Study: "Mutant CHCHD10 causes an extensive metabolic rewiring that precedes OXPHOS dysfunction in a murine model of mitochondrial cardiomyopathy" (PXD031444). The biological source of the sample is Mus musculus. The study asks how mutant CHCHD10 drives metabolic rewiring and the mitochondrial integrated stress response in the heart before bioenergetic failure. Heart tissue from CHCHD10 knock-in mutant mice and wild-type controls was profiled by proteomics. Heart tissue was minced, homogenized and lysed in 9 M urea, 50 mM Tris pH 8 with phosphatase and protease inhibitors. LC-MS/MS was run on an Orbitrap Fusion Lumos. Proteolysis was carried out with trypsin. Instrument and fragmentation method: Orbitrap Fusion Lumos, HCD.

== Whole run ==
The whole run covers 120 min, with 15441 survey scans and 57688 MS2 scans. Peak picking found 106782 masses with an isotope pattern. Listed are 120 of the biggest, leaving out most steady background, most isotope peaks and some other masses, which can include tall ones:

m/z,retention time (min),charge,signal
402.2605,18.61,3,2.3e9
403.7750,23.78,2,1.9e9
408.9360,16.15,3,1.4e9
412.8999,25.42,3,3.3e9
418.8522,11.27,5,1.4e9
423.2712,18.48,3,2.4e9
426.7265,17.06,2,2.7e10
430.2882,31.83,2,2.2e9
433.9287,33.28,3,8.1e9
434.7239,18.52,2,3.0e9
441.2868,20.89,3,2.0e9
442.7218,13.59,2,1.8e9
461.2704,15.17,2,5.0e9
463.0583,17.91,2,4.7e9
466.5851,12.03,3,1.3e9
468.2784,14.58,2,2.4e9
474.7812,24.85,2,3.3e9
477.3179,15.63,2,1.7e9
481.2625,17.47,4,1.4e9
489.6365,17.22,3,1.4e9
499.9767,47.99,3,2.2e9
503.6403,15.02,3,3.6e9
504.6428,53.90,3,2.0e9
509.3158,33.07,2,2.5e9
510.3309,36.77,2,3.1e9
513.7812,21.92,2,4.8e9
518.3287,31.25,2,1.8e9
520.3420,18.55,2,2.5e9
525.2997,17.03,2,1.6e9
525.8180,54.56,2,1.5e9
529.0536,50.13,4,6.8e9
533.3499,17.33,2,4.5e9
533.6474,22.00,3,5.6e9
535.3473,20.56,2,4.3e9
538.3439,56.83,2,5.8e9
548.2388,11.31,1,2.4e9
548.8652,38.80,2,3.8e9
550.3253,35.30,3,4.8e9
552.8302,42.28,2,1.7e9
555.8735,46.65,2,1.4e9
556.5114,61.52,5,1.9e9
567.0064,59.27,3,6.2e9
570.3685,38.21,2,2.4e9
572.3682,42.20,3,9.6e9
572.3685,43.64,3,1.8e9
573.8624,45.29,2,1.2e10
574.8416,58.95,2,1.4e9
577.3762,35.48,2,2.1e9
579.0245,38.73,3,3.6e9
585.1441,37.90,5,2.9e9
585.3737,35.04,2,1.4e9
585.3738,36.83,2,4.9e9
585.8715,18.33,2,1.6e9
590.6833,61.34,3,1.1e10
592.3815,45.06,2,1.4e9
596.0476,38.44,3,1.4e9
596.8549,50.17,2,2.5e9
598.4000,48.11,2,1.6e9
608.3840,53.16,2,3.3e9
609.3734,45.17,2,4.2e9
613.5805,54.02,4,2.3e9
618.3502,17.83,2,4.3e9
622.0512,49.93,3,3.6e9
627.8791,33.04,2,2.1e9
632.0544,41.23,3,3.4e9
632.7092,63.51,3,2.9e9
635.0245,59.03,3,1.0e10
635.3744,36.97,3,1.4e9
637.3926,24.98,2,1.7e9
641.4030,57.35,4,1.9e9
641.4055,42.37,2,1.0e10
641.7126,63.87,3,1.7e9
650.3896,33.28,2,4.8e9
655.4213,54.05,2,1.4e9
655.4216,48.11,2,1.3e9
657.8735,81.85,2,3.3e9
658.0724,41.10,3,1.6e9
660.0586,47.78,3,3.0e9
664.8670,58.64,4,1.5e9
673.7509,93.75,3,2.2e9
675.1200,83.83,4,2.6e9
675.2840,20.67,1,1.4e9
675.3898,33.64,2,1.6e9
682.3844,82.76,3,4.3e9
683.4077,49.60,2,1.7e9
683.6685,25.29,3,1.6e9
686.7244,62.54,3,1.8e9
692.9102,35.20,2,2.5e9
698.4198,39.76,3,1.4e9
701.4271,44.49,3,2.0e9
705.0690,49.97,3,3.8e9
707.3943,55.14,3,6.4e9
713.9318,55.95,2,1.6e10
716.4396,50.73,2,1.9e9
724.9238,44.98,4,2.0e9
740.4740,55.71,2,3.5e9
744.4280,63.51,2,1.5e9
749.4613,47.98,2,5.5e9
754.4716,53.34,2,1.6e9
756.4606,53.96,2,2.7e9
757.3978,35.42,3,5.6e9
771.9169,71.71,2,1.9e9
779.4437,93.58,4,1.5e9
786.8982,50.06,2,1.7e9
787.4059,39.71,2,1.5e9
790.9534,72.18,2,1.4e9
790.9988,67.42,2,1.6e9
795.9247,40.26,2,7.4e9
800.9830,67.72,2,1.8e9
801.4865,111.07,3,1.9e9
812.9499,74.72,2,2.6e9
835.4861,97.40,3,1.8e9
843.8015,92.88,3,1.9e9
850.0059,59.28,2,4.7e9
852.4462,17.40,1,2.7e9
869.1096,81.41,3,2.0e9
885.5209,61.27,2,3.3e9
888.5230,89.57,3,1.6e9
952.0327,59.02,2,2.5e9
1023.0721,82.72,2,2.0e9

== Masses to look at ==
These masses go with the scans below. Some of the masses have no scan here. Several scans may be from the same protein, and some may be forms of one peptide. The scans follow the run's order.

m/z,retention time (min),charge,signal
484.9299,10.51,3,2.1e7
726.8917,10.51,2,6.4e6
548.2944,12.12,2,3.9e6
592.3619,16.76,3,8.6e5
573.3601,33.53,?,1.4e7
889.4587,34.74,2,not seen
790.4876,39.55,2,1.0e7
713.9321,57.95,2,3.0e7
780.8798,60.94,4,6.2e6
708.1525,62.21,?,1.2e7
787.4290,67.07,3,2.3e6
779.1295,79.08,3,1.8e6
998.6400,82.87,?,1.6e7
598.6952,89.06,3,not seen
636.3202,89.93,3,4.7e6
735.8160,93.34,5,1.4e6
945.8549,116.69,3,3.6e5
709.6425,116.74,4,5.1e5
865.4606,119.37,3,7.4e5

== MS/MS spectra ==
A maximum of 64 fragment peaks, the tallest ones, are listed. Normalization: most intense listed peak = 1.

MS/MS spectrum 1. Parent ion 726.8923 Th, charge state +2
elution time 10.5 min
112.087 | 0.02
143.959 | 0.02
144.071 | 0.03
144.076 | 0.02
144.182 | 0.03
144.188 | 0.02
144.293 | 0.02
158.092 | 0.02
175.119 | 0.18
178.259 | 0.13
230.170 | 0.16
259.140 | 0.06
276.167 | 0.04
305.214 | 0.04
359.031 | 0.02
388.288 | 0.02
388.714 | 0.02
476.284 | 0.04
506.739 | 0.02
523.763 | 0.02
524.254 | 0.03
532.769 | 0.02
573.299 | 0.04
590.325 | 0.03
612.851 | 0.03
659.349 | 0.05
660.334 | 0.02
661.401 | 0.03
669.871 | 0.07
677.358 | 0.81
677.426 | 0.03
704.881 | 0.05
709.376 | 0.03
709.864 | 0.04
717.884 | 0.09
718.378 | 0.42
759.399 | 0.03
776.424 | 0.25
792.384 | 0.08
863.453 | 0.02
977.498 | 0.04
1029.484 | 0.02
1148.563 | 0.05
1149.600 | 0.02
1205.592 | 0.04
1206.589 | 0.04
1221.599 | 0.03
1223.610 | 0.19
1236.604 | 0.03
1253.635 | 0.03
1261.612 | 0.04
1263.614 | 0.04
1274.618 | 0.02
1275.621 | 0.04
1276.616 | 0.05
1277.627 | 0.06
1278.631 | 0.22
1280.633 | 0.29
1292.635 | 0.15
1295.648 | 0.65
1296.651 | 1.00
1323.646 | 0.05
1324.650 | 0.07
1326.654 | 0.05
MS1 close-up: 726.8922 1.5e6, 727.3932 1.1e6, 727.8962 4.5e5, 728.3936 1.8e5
Potential peptides:
* NNK(tmtpro)DSNSLTR (prob. 99%)
From: Fibrinogen alpha chain (Fga, E9PV24)
Peak assignments: 112.09 = R-NH3 immonium, 158.09 = y1-NH3, 175.12 = y1, 259.14 = y2-NH3, 276.17 = y2, 305.21 = whole tag, 476.28 = y4, 523.76 = b7-H2O++, 524.25 = b7-NH3++, 532.77 = b7++, 573.30 = y5-NH3, 590.33 = y5, 612.85 = y8++, 659.35 = y6-H2O, 660.33 = y6-NH3, 661.40 = b3, 669.87 = y9++, 677.36 = y6, 717.88 = prec-H2O++, 718.38 = prec-NH3++, 759.40 = b4-NH3, 776.42 = b4, 792.38 = y7, 863.45 = b5, 977.50 = b6

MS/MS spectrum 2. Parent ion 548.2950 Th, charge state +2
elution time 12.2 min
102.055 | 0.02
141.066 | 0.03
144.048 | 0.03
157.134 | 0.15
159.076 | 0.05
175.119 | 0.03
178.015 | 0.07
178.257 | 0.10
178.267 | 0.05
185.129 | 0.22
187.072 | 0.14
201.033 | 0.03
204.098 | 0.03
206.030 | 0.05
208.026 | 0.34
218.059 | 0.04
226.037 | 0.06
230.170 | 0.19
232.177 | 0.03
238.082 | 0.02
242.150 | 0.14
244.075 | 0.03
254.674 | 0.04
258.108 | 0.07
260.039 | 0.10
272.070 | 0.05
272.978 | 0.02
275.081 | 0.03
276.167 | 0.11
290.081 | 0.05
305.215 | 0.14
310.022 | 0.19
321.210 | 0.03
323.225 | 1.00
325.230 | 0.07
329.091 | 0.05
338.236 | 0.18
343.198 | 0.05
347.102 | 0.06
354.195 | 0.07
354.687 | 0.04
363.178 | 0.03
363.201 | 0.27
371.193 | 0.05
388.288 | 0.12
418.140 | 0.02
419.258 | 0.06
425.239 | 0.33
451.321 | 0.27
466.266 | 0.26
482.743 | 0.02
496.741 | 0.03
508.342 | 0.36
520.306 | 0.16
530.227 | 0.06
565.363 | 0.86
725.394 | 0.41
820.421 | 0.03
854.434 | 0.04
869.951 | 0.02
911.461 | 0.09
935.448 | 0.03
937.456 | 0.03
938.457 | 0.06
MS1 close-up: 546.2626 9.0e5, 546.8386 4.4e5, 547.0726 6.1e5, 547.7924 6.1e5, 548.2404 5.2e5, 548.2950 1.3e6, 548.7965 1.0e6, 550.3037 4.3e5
Potential peptides:
* LAGEC(cam)GGK(tmtpro) (prob. 99%)
From: Delta-1-pyrroline-5-carboxylate dehydrogenase, mitochondrial (Aldh4a1, Q8CHT0)
Peak assignments: 102.06 = E immonium, 157.13 = a2, 185.13 = b2, 242.15 = b3, 258.11 = internal-AGE, 275.08 = internal-C(cam)GG, 305.22 = whole tag, 329.09 = internal-GEC(cam)-H2O, 343.20 = a4, 347.10 = internal-GEC(cam), 354.69 = y4-NH3++, 363.20 = y4++, 371.19 = b4, 418.14 = internal-AGEC(cam), 451.32 = y1, 482.74 = y7-H2O++, 508.34 = y2, 565.36 = y3, 725.39 = y4, 854.43 = y5, 911.46 = y6

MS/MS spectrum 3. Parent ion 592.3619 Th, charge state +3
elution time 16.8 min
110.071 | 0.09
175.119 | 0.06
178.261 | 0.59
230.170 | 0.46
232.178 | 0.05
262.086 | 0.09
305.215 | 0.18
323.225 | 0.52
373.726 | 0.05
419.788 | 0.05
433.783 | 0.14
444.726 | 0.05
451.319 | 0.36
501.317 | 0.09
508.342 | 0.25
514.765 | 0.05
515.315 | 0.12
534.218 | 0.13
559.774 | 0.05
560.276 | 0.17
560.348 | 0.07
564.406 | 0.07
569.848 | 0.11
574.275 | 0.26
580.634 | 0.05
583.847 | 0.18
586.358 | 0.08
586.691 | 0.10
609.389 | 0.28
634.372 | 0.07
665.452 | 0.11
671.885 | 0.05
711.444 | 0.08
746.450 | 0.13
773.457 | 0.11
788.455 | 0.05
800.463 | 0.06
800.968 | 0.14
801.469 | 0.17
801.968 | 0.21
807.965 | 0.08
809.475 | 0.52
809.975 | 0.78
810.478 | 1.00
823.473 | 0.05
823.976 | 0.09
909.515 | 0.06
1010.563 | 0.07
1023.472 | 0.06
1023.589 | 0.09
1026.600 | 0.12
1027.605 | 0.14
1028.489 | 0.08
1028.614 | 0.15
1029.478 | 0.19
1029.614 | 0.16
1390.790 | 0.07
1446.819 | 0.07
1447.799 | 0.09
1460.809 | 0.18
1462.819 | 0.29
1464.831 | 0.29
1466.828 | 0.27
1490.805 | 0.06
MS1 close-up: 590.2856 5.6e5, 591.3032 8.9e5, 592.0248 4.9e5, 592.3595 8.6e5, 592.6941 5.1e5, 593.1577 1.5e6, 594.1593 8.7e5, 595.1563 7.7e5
Potential peptides:
* (tmtpro)-K(tmtpro)EYHTGK(tmtpro) (prob. 99%)
From: Fibrinogen alpha chain (Fga, E9PV24)
Peak assignments: 110.07 = H immonium, 305.22 = whole tag, 373.73 = y4++, 433.78 = b2++, 451.32 = y1, 508.34 = y2, 515.32 = b3++, 583.85 = b4++, 586.36 = prec-H2O+++, 586.69 = prec-NH3+++, 609.39 = y3, 634.37 = b5++, 746.45 = y4, 909.52 = y5, 1029.61 = b3

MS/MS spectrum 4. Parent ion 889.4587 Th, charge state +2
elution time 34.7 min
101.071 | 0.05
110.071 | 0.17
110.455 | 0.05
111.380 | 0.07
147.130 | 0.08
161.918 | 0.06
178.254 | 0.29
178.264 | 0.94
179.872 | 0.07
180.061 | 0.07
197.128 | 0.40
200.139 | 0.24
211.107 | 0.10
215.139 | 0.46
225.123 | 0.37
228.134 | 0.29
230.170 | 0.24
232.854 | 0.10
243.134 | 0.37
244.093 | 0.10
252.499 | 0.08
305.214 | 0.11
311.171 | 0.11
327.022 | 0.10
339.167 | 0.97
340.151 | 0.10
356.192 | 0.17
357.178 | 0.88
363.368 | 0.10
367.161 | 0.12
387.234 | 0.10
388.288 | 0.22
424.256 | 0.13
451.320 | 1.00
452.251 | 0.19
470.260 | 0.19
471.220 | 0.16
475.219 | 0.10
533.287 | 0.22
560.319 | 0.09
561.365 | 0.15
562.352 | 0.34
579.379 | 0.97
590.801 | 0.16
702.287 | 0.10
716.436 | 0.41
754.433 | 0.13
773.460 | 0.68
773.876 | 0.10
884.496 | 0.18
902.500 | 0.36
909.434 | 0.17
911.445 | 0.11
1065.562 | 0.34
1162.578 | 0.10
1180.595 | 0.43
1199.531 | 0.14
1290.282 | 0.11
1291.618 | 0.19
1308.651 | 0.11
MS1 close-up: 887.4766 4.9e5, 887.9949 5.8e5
Potential peptides:
* EINLQDYEGHQK(tmtpro) (prob. 99%)
From: Fibrinogen alpha chain (Fga, E9PV24)
Peak assignments: 101.07 = Q immonium, 110.07 = H immonium, 200.14 = internal-IN-CO, 215.14 = a2, 225.12 = b2-H2O, 228.13 = internal-IN, 243.13 = b2, 244.09 = internal-QD, 305.21 = whole tag, 339.17 = b3-H2O, 340.15 = b3-NH3, 356.19 = internal-NLQ, 357.18 = b3, 451.32 = y1, 452.25 = b4-H2O, 470.26 = b4, 471.22 = internal-NLQD, 533.29 = y6++, 561.37 = y2-H2O, 562.35 = y2-NH3, 579.38 = y2, 590.80 = y7++, 716.44 = y3, 773.46 = y4, 884.50 = y5-H2O, 902.50 = y5, 1065.56 = y6, 1162.58 = y7-H2O, 1180.60 = y7, 1199.53 = b10, 1291.62 = y8-NH3, 1308.65 = y8

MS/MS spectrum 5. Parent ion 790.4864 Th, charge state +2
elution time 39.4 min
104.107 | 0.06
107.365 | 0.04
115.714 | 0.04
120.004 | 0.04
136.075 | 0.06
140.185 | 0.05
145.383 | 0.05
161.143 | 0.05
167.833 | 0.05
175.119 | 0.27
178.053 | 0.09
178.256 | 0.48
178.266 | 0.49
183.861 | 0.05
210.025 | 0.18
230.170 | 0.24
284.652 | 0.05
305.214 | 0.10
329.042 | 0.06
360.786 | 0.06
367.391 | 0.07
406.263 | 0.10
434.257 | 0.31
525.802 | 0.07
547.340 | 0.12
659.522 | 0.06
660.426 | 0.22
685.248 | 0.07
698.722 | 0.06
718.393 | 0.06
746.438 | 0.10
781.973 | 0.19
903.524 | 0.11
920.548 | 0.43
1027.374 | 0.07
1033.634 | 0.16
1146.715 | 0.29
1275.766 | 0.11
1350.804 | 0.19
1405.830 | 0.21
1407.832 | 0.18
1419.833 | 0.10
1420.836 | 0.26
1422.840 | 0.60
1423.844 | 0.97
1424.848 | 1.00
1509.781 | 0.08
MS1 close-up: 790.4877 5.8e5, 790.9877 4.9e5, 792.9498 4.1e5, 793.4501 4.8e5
Potential peptides:
* (tmtpro)-ELLPTK(tmtpro)DR (prob. 65%)
* another sequence or form (prob. 35%)
From: Fibrinogen alpha chain (Fga, E9PV24), if the peptide is right
Peak assignments: 175.12 = y1, 305.21 = whole tag, 406.26 = a1, 434.26 = b1, 547.34 = b2, 660.43 = b3, 746.44 = internal-PTK(tmtpro)D, 781.97 = prec-NH3++, 903.52 = y5-NH3, 920.55 = y5, 1033.63 = y6, 1146.72 = y7

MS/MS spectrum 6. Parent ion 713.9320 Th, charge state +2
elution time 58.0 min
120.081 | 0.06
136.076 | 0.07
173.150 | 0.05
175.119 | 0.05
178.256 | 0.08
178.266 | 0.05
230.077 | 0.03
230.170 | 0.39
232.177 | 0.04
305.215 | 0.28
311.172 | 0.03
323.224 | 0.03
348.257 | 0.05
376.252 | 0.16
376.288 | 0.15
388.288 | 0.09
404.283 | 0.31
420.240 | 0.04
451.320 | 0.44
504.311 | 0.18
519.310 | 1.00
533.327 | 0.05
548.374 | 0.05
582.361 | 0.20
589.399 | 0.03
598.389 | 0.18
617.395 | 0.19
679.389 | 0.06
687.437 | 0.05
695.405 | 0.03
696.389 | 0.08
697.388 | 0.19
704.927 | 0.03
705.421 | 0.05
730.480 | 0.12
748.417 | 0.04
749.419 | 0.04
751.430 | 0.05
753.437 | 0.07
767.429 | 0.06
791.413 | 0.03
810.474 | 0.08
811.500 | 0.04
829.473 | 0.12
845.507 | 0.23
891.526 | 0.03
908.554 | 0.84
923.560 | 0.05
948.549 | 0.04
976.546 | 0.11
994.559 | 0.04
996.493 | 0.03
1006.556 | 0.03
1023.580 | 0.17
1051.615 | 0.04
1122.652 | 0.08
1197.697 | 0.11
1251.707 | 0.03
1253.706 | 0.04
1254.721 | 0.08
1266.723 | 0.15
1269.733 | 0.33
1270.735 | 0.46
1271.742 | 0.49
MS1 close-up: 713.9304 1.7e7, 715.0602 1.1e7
Potential peptides:
* (tmtpro)-AQLIDMK(tmtpro) (prob. 99%)
From: Fibrinogen alpha chain (Fga, E9PV24)
Peak assignments: 305.22 = whole tag, 348.26 = a1, 376.25 = b1, 451.32 = y1, 504.31 = b2, 582.36 = y2, 589.40 = a3, 617.40 = b3, 697.39 = y3, 704.93 = prec-H2O++, 705.42 = prec-NH3++, 730.48 = b4, 810.47 = y4, 845.51 = b5, 923.56 = y5, 948.55 = a6, 976.55 = b6, 1051.62 = y6
Probable co-eluting peptide: (tmtpro)-VDPVNFK(tmtpro)/2 at m/z 713.93, with 519.31 = b2, 598.39 = y2, 811.50 = y4, 829.47 = b5, 908.55 = y5, 1023.58 = y6

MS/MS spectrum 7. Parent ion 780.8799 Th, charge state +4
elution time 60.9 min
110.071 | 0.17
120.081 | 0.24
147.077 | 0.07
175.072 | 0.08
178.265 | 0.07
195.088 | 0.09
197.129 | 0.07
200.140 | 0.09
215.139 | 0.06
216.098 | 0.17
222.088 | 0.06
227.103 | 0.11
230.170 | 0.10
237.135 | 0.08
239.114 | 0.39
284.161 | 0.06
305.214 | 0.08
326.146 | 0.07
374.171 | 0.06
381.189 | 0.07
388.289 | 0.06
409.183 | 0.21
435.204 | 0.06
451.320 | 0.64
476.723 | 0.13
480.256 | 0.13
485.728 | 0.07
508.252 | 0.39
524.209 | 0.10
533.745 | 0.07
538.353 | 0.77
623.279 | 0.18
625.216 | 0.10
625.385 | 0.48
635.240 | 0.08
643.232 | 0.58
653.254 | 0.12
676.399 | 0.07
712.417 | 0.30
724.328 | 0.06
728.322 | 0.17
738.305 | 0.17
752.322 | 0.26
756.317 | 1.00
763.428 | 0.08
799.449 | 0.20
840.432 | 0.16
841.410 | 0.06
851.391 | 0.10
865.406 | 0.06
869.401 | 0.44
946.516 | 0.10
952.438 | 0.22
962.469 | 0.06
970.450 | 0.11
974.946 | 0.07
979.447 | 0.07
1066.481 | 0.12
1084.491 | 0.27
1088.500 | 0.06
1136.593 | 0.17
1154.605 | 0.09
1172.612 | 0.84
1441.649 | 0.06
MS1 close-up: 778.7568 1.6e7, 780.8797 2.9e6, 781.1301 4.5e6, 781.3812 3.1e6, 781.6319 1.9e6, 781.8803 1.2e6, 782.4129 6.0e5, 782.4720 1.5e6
Potential peptides:
* THSDSDILTNIEDPSSHVPEFSSSSK(tmtpro) (prob. 99%)
From: Fibrinogen alpha chain (Fga, E9PV24)
Peak assignments: 110.07 = H immonium, 120.08 = F immonium, 147.08 = internal-SS-CO, 175.07 = internal-SS, 197.13 = internal-VP, 215.14 = internal-LT, 216.10 = internal-TN, 227.10 = internal-PE, 237.14 = internal-HV, 239.11 = b2, 305.21 = whole tag, 326.15 = b3, 374.17 = internal-PEF, 409.18 = internal-PSSH, 435.20 = b8++, 451.32 = y1, 476.72 = b9-H2O++, 485.73 = b9++, 508.25 = internal-PSSHV, 533.75 = b10-H2O++, 538.35 = y2, 625.22 = b6-H2O, 625.39 = y3, 643.23 = b6, 712.42 = y4, 728.32 = a7, 738.31 = b7-H2O, 756.32 = b7, 799.45 = y5, 840.43 = y13++, 841.41 = a8, 851.39 = b8-H2O, 869.40 = b8, 946.52 = y6, 952.44 = b9-H2O, 962.47 = y15++, 970.45 = b9, 974.95 = b18++, 1066.48 = b10-H2O, 1084.49 = b10, 1154.61 = y8-H2O, 1172.61 = y8, 1441.65 = b13

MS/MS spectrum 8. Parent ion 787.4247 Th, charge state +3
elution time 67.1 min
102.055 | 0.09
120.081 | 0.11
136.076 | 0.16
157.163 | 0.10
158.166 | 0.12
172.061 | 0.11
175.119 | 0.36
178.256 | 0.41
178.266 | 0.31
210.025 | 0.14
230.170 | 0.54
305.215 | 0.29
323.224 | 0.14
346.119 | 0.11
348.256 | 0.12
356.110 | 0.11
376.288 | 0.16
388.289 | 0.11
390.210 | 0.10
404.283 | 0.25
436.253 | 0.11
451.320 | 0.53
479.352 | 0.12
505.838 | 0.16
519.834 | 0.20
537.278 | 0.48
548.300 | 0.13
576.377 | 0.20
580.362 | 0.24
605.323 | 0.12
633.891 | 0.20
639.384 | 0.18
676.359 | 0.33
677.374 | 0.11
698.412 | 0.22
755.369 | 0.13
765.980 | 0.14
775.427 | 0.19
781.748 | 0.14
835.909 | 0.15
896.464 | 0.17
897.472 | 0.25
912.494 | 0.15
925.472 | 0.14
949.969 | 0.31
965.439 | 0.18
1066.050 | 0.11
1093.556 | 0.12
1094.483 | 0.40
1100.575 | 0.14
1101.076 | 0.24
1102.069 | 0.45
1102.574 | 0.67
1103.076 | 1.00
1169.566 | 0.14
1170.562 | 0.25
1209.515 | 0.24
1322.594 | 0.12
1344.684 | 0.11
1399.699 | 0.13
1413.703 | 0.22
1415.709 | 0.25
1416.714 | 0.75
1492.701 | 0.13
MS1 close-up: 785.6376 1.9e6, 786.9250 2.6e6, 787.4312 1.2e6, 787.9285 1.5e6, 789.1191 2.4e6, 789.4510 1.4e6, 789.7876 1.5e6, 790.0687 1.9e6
Potential peptides:
* (tmtpro)-MK(tmtpro)GLIDEANQDFTNR (prob. 99%)
From: Fibrinogen alpha chain (Fga, E9PV24)
Peak assignments: 102.06 = E immonium, 120.08 = F immonium, 175.12 = y1, 305.22 = whole tag, 390.21 = y3, 436.25 = b1, 519.83 = b4++, 537.28 = y4, 576.38 = b5++, 633.89 = b6++, 698.41 = b7++, 781.75 = prec-NH3+++, 912.49 = b11++, 965.44 = y8, 1094.48 = y9, 1209.52 = y10, 1322.59 = y11, 1492.70 = y13

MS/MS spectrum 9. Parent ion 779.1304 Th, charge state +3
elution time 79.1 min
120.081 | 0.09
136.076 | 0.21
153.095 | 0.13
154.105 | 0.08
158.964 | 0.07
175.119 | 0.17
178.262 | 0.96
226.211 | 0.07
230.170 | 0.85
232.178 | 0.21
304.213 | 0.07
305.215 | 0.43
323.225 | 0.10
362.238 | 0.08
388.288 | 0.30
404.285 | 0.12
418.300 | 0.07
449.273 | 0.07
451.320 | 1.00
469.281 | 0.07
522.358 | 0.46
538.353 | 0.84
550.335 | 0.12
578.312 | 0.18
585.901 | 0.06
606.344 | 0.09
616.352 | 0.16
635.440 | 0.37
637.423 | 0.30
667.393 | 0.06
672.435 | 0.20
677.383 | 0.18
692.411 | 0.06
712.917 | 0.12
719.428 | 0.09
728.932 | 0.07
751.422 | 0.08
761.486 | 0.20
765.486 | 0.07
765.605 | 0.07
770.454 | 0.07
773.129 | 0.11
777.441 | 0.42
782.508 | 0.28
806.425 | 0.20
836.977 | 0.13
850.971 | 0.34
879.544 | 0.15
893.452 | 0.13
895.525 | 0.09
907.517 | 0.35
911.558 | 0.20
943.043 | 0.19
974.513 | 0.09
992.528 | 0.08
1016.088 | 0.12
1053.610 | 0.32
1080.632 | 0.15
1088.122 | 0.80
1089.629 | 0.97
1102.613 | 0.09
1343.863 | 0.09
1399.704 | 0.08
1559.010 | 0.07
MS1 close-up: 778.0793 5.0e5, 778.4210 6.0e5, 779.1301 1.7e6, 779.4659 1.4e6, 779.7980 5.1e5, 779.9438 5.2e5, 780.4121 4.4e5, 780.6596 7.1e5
Potential peptides:
* (tmtpro)-GSEVESVK(tmtpro)EFLAK(tmtpro) (prob. 99%)
From: cAMP-dependent protein kinase catalytic subunit beta (Prkacb, P68181)
Peak assignments: 120.08 = F immonium, 305.22 = whole tag, 362.24 = b1, 449.27 = b2, 451.32 = y1, 522.36 = y2, 578.31 = b3, 635.44 = y3, 672.44 = y6++, 677.38 = b4, 712.92 = b8++, 765.49 = y8++, 773.13 = prec-H2O+++, 777.44 = b9++, 782.51 = y4, 806.43 = b5, 850.97 = b10++, 879.54 = y10++, 893.45 = b6, 907.52 = b11++, 911.56 = y5, 943.04 = b12++, 974.51 = b7-H2O, 992.53 = b7, 1343.86 = y6

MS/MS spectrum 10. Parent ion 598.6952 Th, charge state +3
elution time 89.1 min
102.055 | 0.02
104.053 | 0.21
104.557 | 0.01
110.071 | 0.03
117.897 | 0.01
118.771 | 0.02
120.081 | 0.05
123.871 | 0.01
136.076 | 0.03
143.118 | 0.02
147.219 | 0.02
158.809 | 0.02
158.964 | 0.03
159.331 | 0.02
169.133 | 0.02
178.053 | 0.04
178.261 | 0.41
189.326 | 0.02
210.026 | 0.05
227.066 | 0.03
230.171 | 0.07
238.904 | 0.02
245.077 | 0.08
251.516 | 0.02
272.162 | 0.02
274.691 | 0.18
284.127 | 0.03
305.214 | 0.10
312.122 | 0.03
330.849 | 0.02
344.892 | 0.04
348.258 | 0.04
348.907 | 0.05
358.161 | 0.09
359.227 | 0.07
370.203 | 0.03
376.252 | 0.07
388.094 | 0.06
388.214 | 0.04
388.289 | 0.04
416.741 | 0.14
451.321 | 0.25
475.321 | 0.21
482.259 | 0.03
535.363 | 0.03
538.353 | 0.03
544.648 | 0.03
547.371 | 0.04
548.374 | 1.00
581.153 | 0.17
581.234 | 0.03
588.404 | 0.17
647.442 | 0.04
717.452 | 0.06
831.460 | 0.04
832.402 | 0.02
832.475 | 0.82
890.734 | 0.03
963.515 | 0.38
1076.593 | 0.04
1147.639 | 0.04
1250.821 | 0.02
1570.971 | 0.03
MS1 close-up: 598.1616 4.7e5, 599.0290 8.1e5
Potential peptides:
* (tmtpro)-AVIEDMLAVPK(tmtpro) (prob. 99%)
From: Growth arrest-specific protein 1 (Gas1, Q01721)
Peak assignments: 102.06 = E immonium, 104.05 = M immonium, 227.07 = internal-ED-H2O, 245.08 = internal-ED, 274.69 = y2++, 305.21 = whole tag, 348.26 = a1, 358.16 = internal-IED, 376.25 = b1, 451.32 = y1, 475.32 = b2, 548.37 = y2, 588.40 = b3, 647.44 = y3, 717.45 = b4, 832.48 = b5, 963.52 = b6, 1076.59 = b7, 1147.64 = b8

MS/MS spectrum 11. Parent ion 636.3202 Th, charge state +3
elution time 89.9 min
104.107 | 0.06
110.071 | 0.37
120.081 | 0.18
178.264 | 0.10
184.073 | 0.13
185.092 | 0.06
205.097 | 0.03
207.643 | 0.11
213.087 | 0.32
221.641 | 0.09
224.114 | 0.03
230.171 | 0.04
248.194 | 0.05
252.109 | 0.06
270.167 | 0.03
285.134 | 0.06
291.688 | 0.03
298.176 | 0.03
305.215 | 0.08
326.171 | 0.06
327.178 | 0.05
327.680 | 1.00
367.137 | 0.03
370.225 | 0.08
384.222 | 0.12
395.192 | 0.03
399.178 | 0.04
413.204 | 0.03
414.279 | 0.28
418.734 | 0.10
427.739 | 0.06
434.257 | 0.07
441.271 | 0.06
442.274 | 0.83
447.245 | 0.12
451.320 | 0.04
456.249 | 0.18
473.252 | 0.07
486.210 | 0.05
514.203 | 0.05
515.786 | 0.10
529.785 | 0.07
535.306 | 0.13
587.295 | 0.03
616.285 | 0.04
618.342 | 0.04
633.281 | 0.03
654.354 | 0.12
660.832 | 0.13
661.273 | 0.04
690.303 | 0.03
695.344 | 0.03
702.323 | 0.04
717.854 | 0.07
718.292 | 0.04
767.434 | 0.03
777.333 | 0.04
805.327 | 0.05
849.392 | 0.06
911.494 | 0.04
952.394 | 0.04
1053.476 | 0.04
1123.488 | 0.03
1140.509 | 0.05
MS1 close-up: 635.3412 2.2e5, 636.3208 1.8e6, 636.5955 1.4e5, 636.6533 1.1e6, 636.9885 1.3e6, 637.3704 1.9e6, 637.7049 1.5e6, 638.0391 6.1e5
Potential peptides:
* (tmtpro)-HPDLSGFFDNHFGL (prob. 99%)
From: Fibrinogen alpha chain (Fga, E9PV24)
Peak assignments: 110.07 = H immonium, 120.08 = F immonium, 185.09 = internal-PD-CO, 205.10 = internal-GF, 213.09 = internal-PD, 221.64 = b1++, 224.11 = internal-NH-CO, 252.11 = internal-NH, 270.17 = b2++, 285.13 = internal-HF, 305.22 = whole tag, 326.17 = internal-PDL, 327.68 = b3++, 367.14 = internal-DNH, 384.22 = b4++, 399.18 = internal-NHF, 413.20 = internal-PDLS, 414.28 = a1, 418.73 = b5-H2O++, 427.74 = b5++, 442.27 = b1, 447.25 = b6-H2O++, 456.25 = b6++, 473.25 = y4, 514.20 = internal-FDNH, 529.79 = b7++, 587.30 = y5, 654.35 = b3, 660.83 = b9++, 702.32 = y6, 717.85 = b10++, 767.43 = b4, 849.39 = y7, 911.49 = b6, 1053.48 = y9, 1123.49 = y10-NH3, 1140.51 = y10

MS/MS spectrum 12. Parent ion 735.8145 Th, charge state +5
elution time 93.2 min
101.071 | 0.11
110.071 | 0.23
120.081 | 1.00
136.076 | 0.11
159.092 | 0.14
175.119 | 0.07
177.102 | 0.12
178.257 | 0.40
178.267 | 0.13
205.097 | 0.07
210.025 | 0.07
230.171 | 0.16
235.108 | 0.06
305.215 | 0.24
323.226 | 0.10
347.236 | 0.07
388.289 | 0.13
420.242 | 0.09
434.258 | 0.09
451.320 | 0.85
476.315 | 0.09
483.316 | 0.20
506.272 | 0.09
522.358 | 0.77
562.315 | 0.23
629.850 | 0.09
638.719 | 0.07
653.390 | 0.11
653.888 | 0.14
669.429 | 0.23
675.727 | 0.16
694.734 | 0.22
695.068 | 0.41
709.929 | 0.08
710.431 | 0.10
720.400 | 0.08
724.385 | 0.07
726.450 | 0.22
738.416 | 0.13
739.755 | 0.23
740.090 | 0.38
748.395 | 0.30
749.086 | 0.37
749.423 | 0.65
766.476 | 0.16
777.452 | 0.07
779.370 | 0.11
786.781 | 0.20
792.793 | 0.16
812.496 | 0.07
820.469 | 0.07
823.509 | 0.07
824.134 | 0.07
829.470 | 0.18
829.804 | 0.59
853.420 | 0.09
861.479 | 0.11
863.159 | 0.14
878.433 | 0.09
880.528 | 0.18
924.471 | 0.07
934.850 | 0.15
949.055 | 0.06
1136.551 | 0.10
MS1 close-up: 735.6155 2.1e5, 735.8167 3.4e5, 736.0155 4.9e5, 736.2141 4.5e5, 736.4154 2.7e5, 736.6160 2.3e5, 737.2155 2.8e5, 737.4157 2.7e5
Potential peptides:
* (tmtpro)-DLK(tmtpro)PENLLIDHQGYIQVTDFGFAK(tmtpro) at M+1 (prob. 80%)
* another sequence or form (prob. 20%)
From: cAMP-dependent protein kinase catalytic subunit beta (Prkacb, P68181), if the peptide is right
Peak assignments: 101.07 = Q immonium, 110.07 = H immonium, 120.08 = F immonium, 136.08 = Y immonium, 177.10 = internal-FG-CO, 205.10 = internal-FG, 305.22 = whole tag, 420.24 = b1, 451.32 = y1, 483.32 = b3++, 522.36 = y2, 653.39 = b6++, 653.89 = b6++ M+1, 669.43 = y3, 675.73 = b12+++, 694.73 = b13+++, 695.07 = b13+++ M+1, 709.93 = b7++, 710.43 = b7++ M+1, 726.45 = y4, 749.09 = b14+++, 749.42 = b14+++ M+1, 766.48 = b8++, 786.78 = b15+++, 829.47 = b16+++, 829.80 = b16+++ M+1, 880.53 = b10++, 949.06 = b11++

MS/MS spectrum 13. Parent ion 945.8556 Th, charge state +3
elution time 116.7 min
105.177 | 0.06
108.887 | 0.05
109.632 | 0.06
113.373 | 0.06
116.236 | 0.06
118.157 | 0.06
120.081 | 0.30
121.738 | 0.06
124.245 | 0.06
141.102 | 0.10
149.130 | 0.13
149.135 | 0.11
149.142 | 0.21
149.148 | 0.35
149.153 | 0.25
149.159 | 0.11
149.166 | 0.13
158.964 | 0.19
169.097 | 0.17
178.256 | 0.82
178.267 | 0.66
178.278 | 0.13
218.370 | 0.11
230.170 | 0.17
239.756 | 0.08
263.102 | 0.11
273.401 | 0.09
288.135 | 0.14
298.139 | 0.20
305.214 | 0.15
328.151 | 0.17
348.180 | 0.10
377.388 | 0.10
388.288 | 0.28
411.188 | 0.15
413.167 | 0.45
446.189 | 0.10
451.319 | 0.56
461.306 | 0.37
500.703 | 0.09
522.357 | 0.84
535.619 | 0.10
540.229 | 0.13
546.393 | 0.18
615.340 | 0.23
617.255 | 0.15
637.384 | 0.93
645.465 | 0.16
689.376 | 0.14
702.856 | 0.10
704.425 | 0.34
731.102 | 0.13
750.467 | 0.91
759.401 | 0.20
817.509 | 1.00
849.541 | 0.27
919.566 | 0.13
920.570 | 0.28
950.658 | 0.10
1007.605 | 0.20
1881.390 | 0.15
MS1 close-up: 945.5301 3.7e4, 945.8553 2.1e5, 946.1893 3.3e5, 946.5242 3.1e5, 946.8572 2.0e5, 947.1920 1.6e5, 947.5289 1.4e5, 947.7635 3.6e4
Potential peptides:
* IK(tmtpro)VGDPAEDFGTFFSAVIDAK(tmtpro) (prob. 99%)
From: Delta-1-pyrroline-5-carboxylate dehydrogenase, mitochondrial (Aldh4a1, Q8CHT0)
Peak assignments: 120.08 = F immonium, 141.10 = internal-PA-CO, 169.10 = internal-PA, 263.10 = internal-DF, 298.14 = internal-PAE, 305.21 = whole tag, 413.17 = internal-DPAE, 451.32 = y1, 522.36 = y2, 546.39 = b2, 615.34 = b9++, 617.26 = internal-PAEDFG, 637.38 = y3, 645.47 = b3, 704.43 = internal-K(tmtpro)VGD, 750.47 = y4, 817.51 = b5, 849.54 = y5, 920.57 = y6, 1007.61 = y7

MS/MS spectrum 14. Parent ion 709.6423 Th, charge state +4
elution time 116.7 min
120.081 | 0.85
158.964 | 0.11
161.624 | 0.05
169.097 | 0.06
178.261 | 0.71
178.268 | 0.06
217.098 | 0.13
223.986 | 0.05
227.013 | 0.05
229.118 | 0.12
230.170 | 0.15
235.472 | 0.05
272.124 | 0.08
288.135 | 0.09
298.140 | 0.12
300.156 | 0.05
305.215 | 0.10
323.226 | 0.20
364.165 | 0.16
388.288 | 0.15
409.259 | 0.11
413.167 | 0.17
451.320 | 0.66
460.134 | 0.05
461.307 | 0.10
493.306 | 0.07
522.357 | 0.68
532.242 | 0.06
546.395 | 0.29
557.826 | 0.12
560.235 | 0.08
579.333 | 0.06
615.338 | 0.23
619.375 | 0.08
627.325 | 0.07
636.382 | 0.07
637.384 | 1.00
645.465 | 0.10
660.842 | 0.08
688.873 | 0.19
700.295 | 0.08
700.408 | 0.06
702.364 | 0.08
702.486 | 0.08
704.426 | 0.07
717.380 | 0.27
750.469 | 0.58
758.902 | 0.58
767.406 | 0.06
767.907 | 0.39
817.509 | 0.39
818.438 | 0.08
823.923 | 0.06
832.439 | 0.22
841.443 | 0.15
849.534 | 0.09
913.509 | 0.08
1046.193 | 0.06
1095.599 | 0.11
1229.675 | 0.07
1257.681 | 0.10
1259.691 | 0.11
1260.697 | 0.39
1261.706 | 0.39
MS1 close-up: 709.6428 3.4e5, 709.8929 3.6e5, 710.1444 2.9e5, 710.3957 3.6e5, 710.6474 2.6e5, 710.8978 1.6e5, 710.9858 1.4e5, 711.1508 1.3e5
The same neutral mass as scan 13, in a different charge state and at about the same time. Shared peaks include that scan's b3, b5, b9++, y1, y2, y3, y4 and y5.
Potential peptides:
* IK(tmtpro)VGDPAEDFGTFFSAVIDAK(tmtpro) (prob. 99%)
From: Delta-1-pyrroline-5-carboxylate dehydrogenase, mitochondrial (Aldh4a1, Q8CHT0)
Peak assignments: 120.08 = F immonium, 169.10 = internal-PA, 229.12 = internal-ID, 272.12 = internal-VGD, 298.14 = internal-PAE, 300.16 = internal-IDA, 305.22 = whole tag, 409.26 = b5++, 413.17 = internal-DPAE, 451.32 = y1, 493.31 = b7++, 522.36 = y2, 546.40 = b2, 557.83 = b8++, 560.24 = internal-PAEDF, 615.34 = b9++, 619.38 = y3-H2O, 637.38 = y3, 645.47 = b3, 688.87 = b10++, 702.49 = b4, 704.43 = internal-K(tmtpro)VGD, 717.38 = b11++, 750.47 = y4, 758.90 = b12-H2O++, 767.91 = b12++, 817.51 = b5, 832.44 = b13-H2O++, 841.44 = b13++, 849.53 = y5, 1229.68 = b9

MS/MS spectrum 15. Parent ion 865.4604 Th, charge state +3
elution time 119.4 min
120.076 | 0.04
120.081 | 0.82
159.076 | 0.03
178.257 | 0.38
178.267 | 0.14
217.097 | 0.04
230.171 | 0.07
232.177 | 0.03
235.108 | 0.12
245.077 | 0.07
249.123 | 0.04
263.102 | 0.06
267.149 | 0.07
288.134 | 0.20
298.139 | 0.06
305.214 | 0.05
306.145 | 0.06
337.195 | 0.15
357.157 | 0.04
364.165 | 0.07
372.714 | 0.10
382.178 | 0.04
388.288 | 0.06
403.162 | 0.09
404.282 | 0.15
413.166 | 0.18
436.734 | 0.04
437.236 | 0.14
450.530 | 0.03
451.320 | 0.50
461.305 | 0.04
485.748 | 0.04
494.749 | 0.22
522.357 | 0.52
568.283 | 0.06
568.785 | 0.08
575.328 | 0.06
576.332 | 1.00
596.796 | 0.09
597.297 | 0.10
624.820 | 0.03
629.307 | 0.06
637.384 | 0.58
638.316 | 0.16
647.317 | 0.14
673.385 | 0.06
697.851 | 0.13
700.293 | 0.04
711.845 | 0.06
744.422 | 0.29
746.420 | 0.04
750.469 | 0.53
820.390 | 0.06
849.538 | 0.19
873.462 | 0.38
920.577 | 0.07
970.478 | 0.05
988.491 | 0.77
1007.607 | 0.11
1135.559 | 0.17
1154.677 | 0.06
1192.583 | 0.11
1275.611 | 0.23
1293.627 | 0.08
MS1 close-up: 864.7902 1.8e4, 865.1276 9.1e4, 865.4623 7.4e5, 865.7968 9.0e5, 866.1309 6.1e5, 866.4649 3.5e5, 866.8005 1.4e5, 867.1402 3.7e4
Relative to scan 14, the neutral mass is about 241.18 Da lighter. Recurring here: that scan's y1, y2, y3, y4 and y5. Moved by the same mass: that scan's b3 to 404.28 (b1 here), b4 to 461.31 (b2 here), b5 to 576.33 (b3 here), b9 to 988.49 (b7 here).
Potential peptides:
* (tmtpro)-VGDPAEDFGTFFSAVIDAK(tmtpro) (prob. 99%)
From: Delta-1-pyrroline-5-carboxylate dehydrogenase, mitochondrial (Aldh4a1, Q8CHT0)
Peak assignments: 120.08 = F immonium, 159.08 = internal-GT, 217.10 = internal-FS-H2O, 235.11 = internal-FS, 245.08 = internal-ED, 249.12 = internal-TF, 263.10 = internal-DF, 288.13 = internal-FGT-H2O, 298.14 = internal-PAE, 305.21 = whole tag, 306.15 = internal-FGT, 364.17 = internal-FFS-H2O, 382.18 = internal-FFS, 404.28 = b1, 413.17 = internal-DPAE, 451.32 = y1, 461.31 = b2, 522.36 = y2, 576.33 = b3, 637.38 = y3, 673.39 = b4, 744.42 = b5, 750.47 = y4, 849.54 = y5, 873.46 = b6, 920.58 = y6, 970.48 = b7-H2O, 988.49 = b7, 1007.61 = y7, 1135.56 = b8, 1154.68 = y8, 1192.58 = b9, 1275.61 = b10-H2O, 1293.63 = b10

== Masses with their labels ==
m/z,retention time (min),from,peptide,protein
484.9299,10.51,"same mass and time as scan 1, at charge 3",NNK(tmtpro)DSNSLTR,Fga
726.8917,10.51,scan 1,NNK(tmtpro)DSNSLTR,Fga
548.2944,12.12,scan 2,LAGEC(cam)GGK(tmtpro),Aldh4a1
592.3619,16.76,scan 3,(tmtpro)-K(tmtpro)EYHTGK(tmtpro),Fga
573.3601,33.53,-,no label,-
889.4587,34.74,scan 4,EINLQDYEGHQK(tmtpro),Fga
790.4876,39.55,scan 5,(tmtpro)-ELLPTK(tmtpro)DR (uncertain),"Fga, if the peptide is right"
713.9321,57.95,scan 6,(tmtpro)-AQLIDMK(tmtpro),Fga
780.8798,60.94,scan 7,THSDSDILTNIEDPSSHVPEFSSSSK(tmtpro),Fga
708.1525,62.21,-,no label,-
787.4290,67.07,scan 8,(tmtpro)-MK(tmtpro)GLIDEANQDFTNR,Fga
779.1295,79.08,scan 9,(tmtpro)-GSEVESVK(tmtpro)EFLAK(tmtpro),Prkacb
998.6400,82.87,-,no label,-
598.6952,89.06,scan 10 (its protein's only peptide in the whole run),(tmtpro)-AVIEDMLAVPK(tmtpro),Gas1 (rests on one peptide)
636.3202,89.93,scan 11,(tmtpro)-HPDLSGFFDNHFGL,Fga
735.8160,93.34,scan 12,(tmtpro)-DLK(tmtpro)PENLLIDHQGYIQVTDFGFAK(tmtpro) at M+1 (uncertain),"Prkacb, if the peptide is right"
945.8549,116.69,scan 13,IK(tmtpro)VGDPAEDFGTFFSAVIDAK(tmtpro),Aldh4a1
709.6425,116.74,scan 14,IK(tmtpro)VGDPAEDFGTFFSAVIDAK(tmtpro),Aldh4a1
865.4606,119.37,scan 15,(tmtpro)-VGDPAEDFGTFFSAVIDAK(tmtpro),Aldh4a1

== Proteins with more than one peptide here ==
- Scans 1, 3, 4, 6, 7, 8 and 11: 7 peptides of Fibrinogen alpha chain (Fga, E9PV24). These scans cover residues 71-85, 99-108, 162-168, 192-203, 373-379, 461-474 and 486-511 of its 789 residues. Scan 5 may belong here too.
- Scans 2, 13, 14 and 15: 3 peptides of Delta-1-pyrroline-5-carboxylate dehydrogenase, mitochondrial (Aldh4a1, Q8CHT0). These scans cover residues 310-317 and 374-394 of its 562 residues.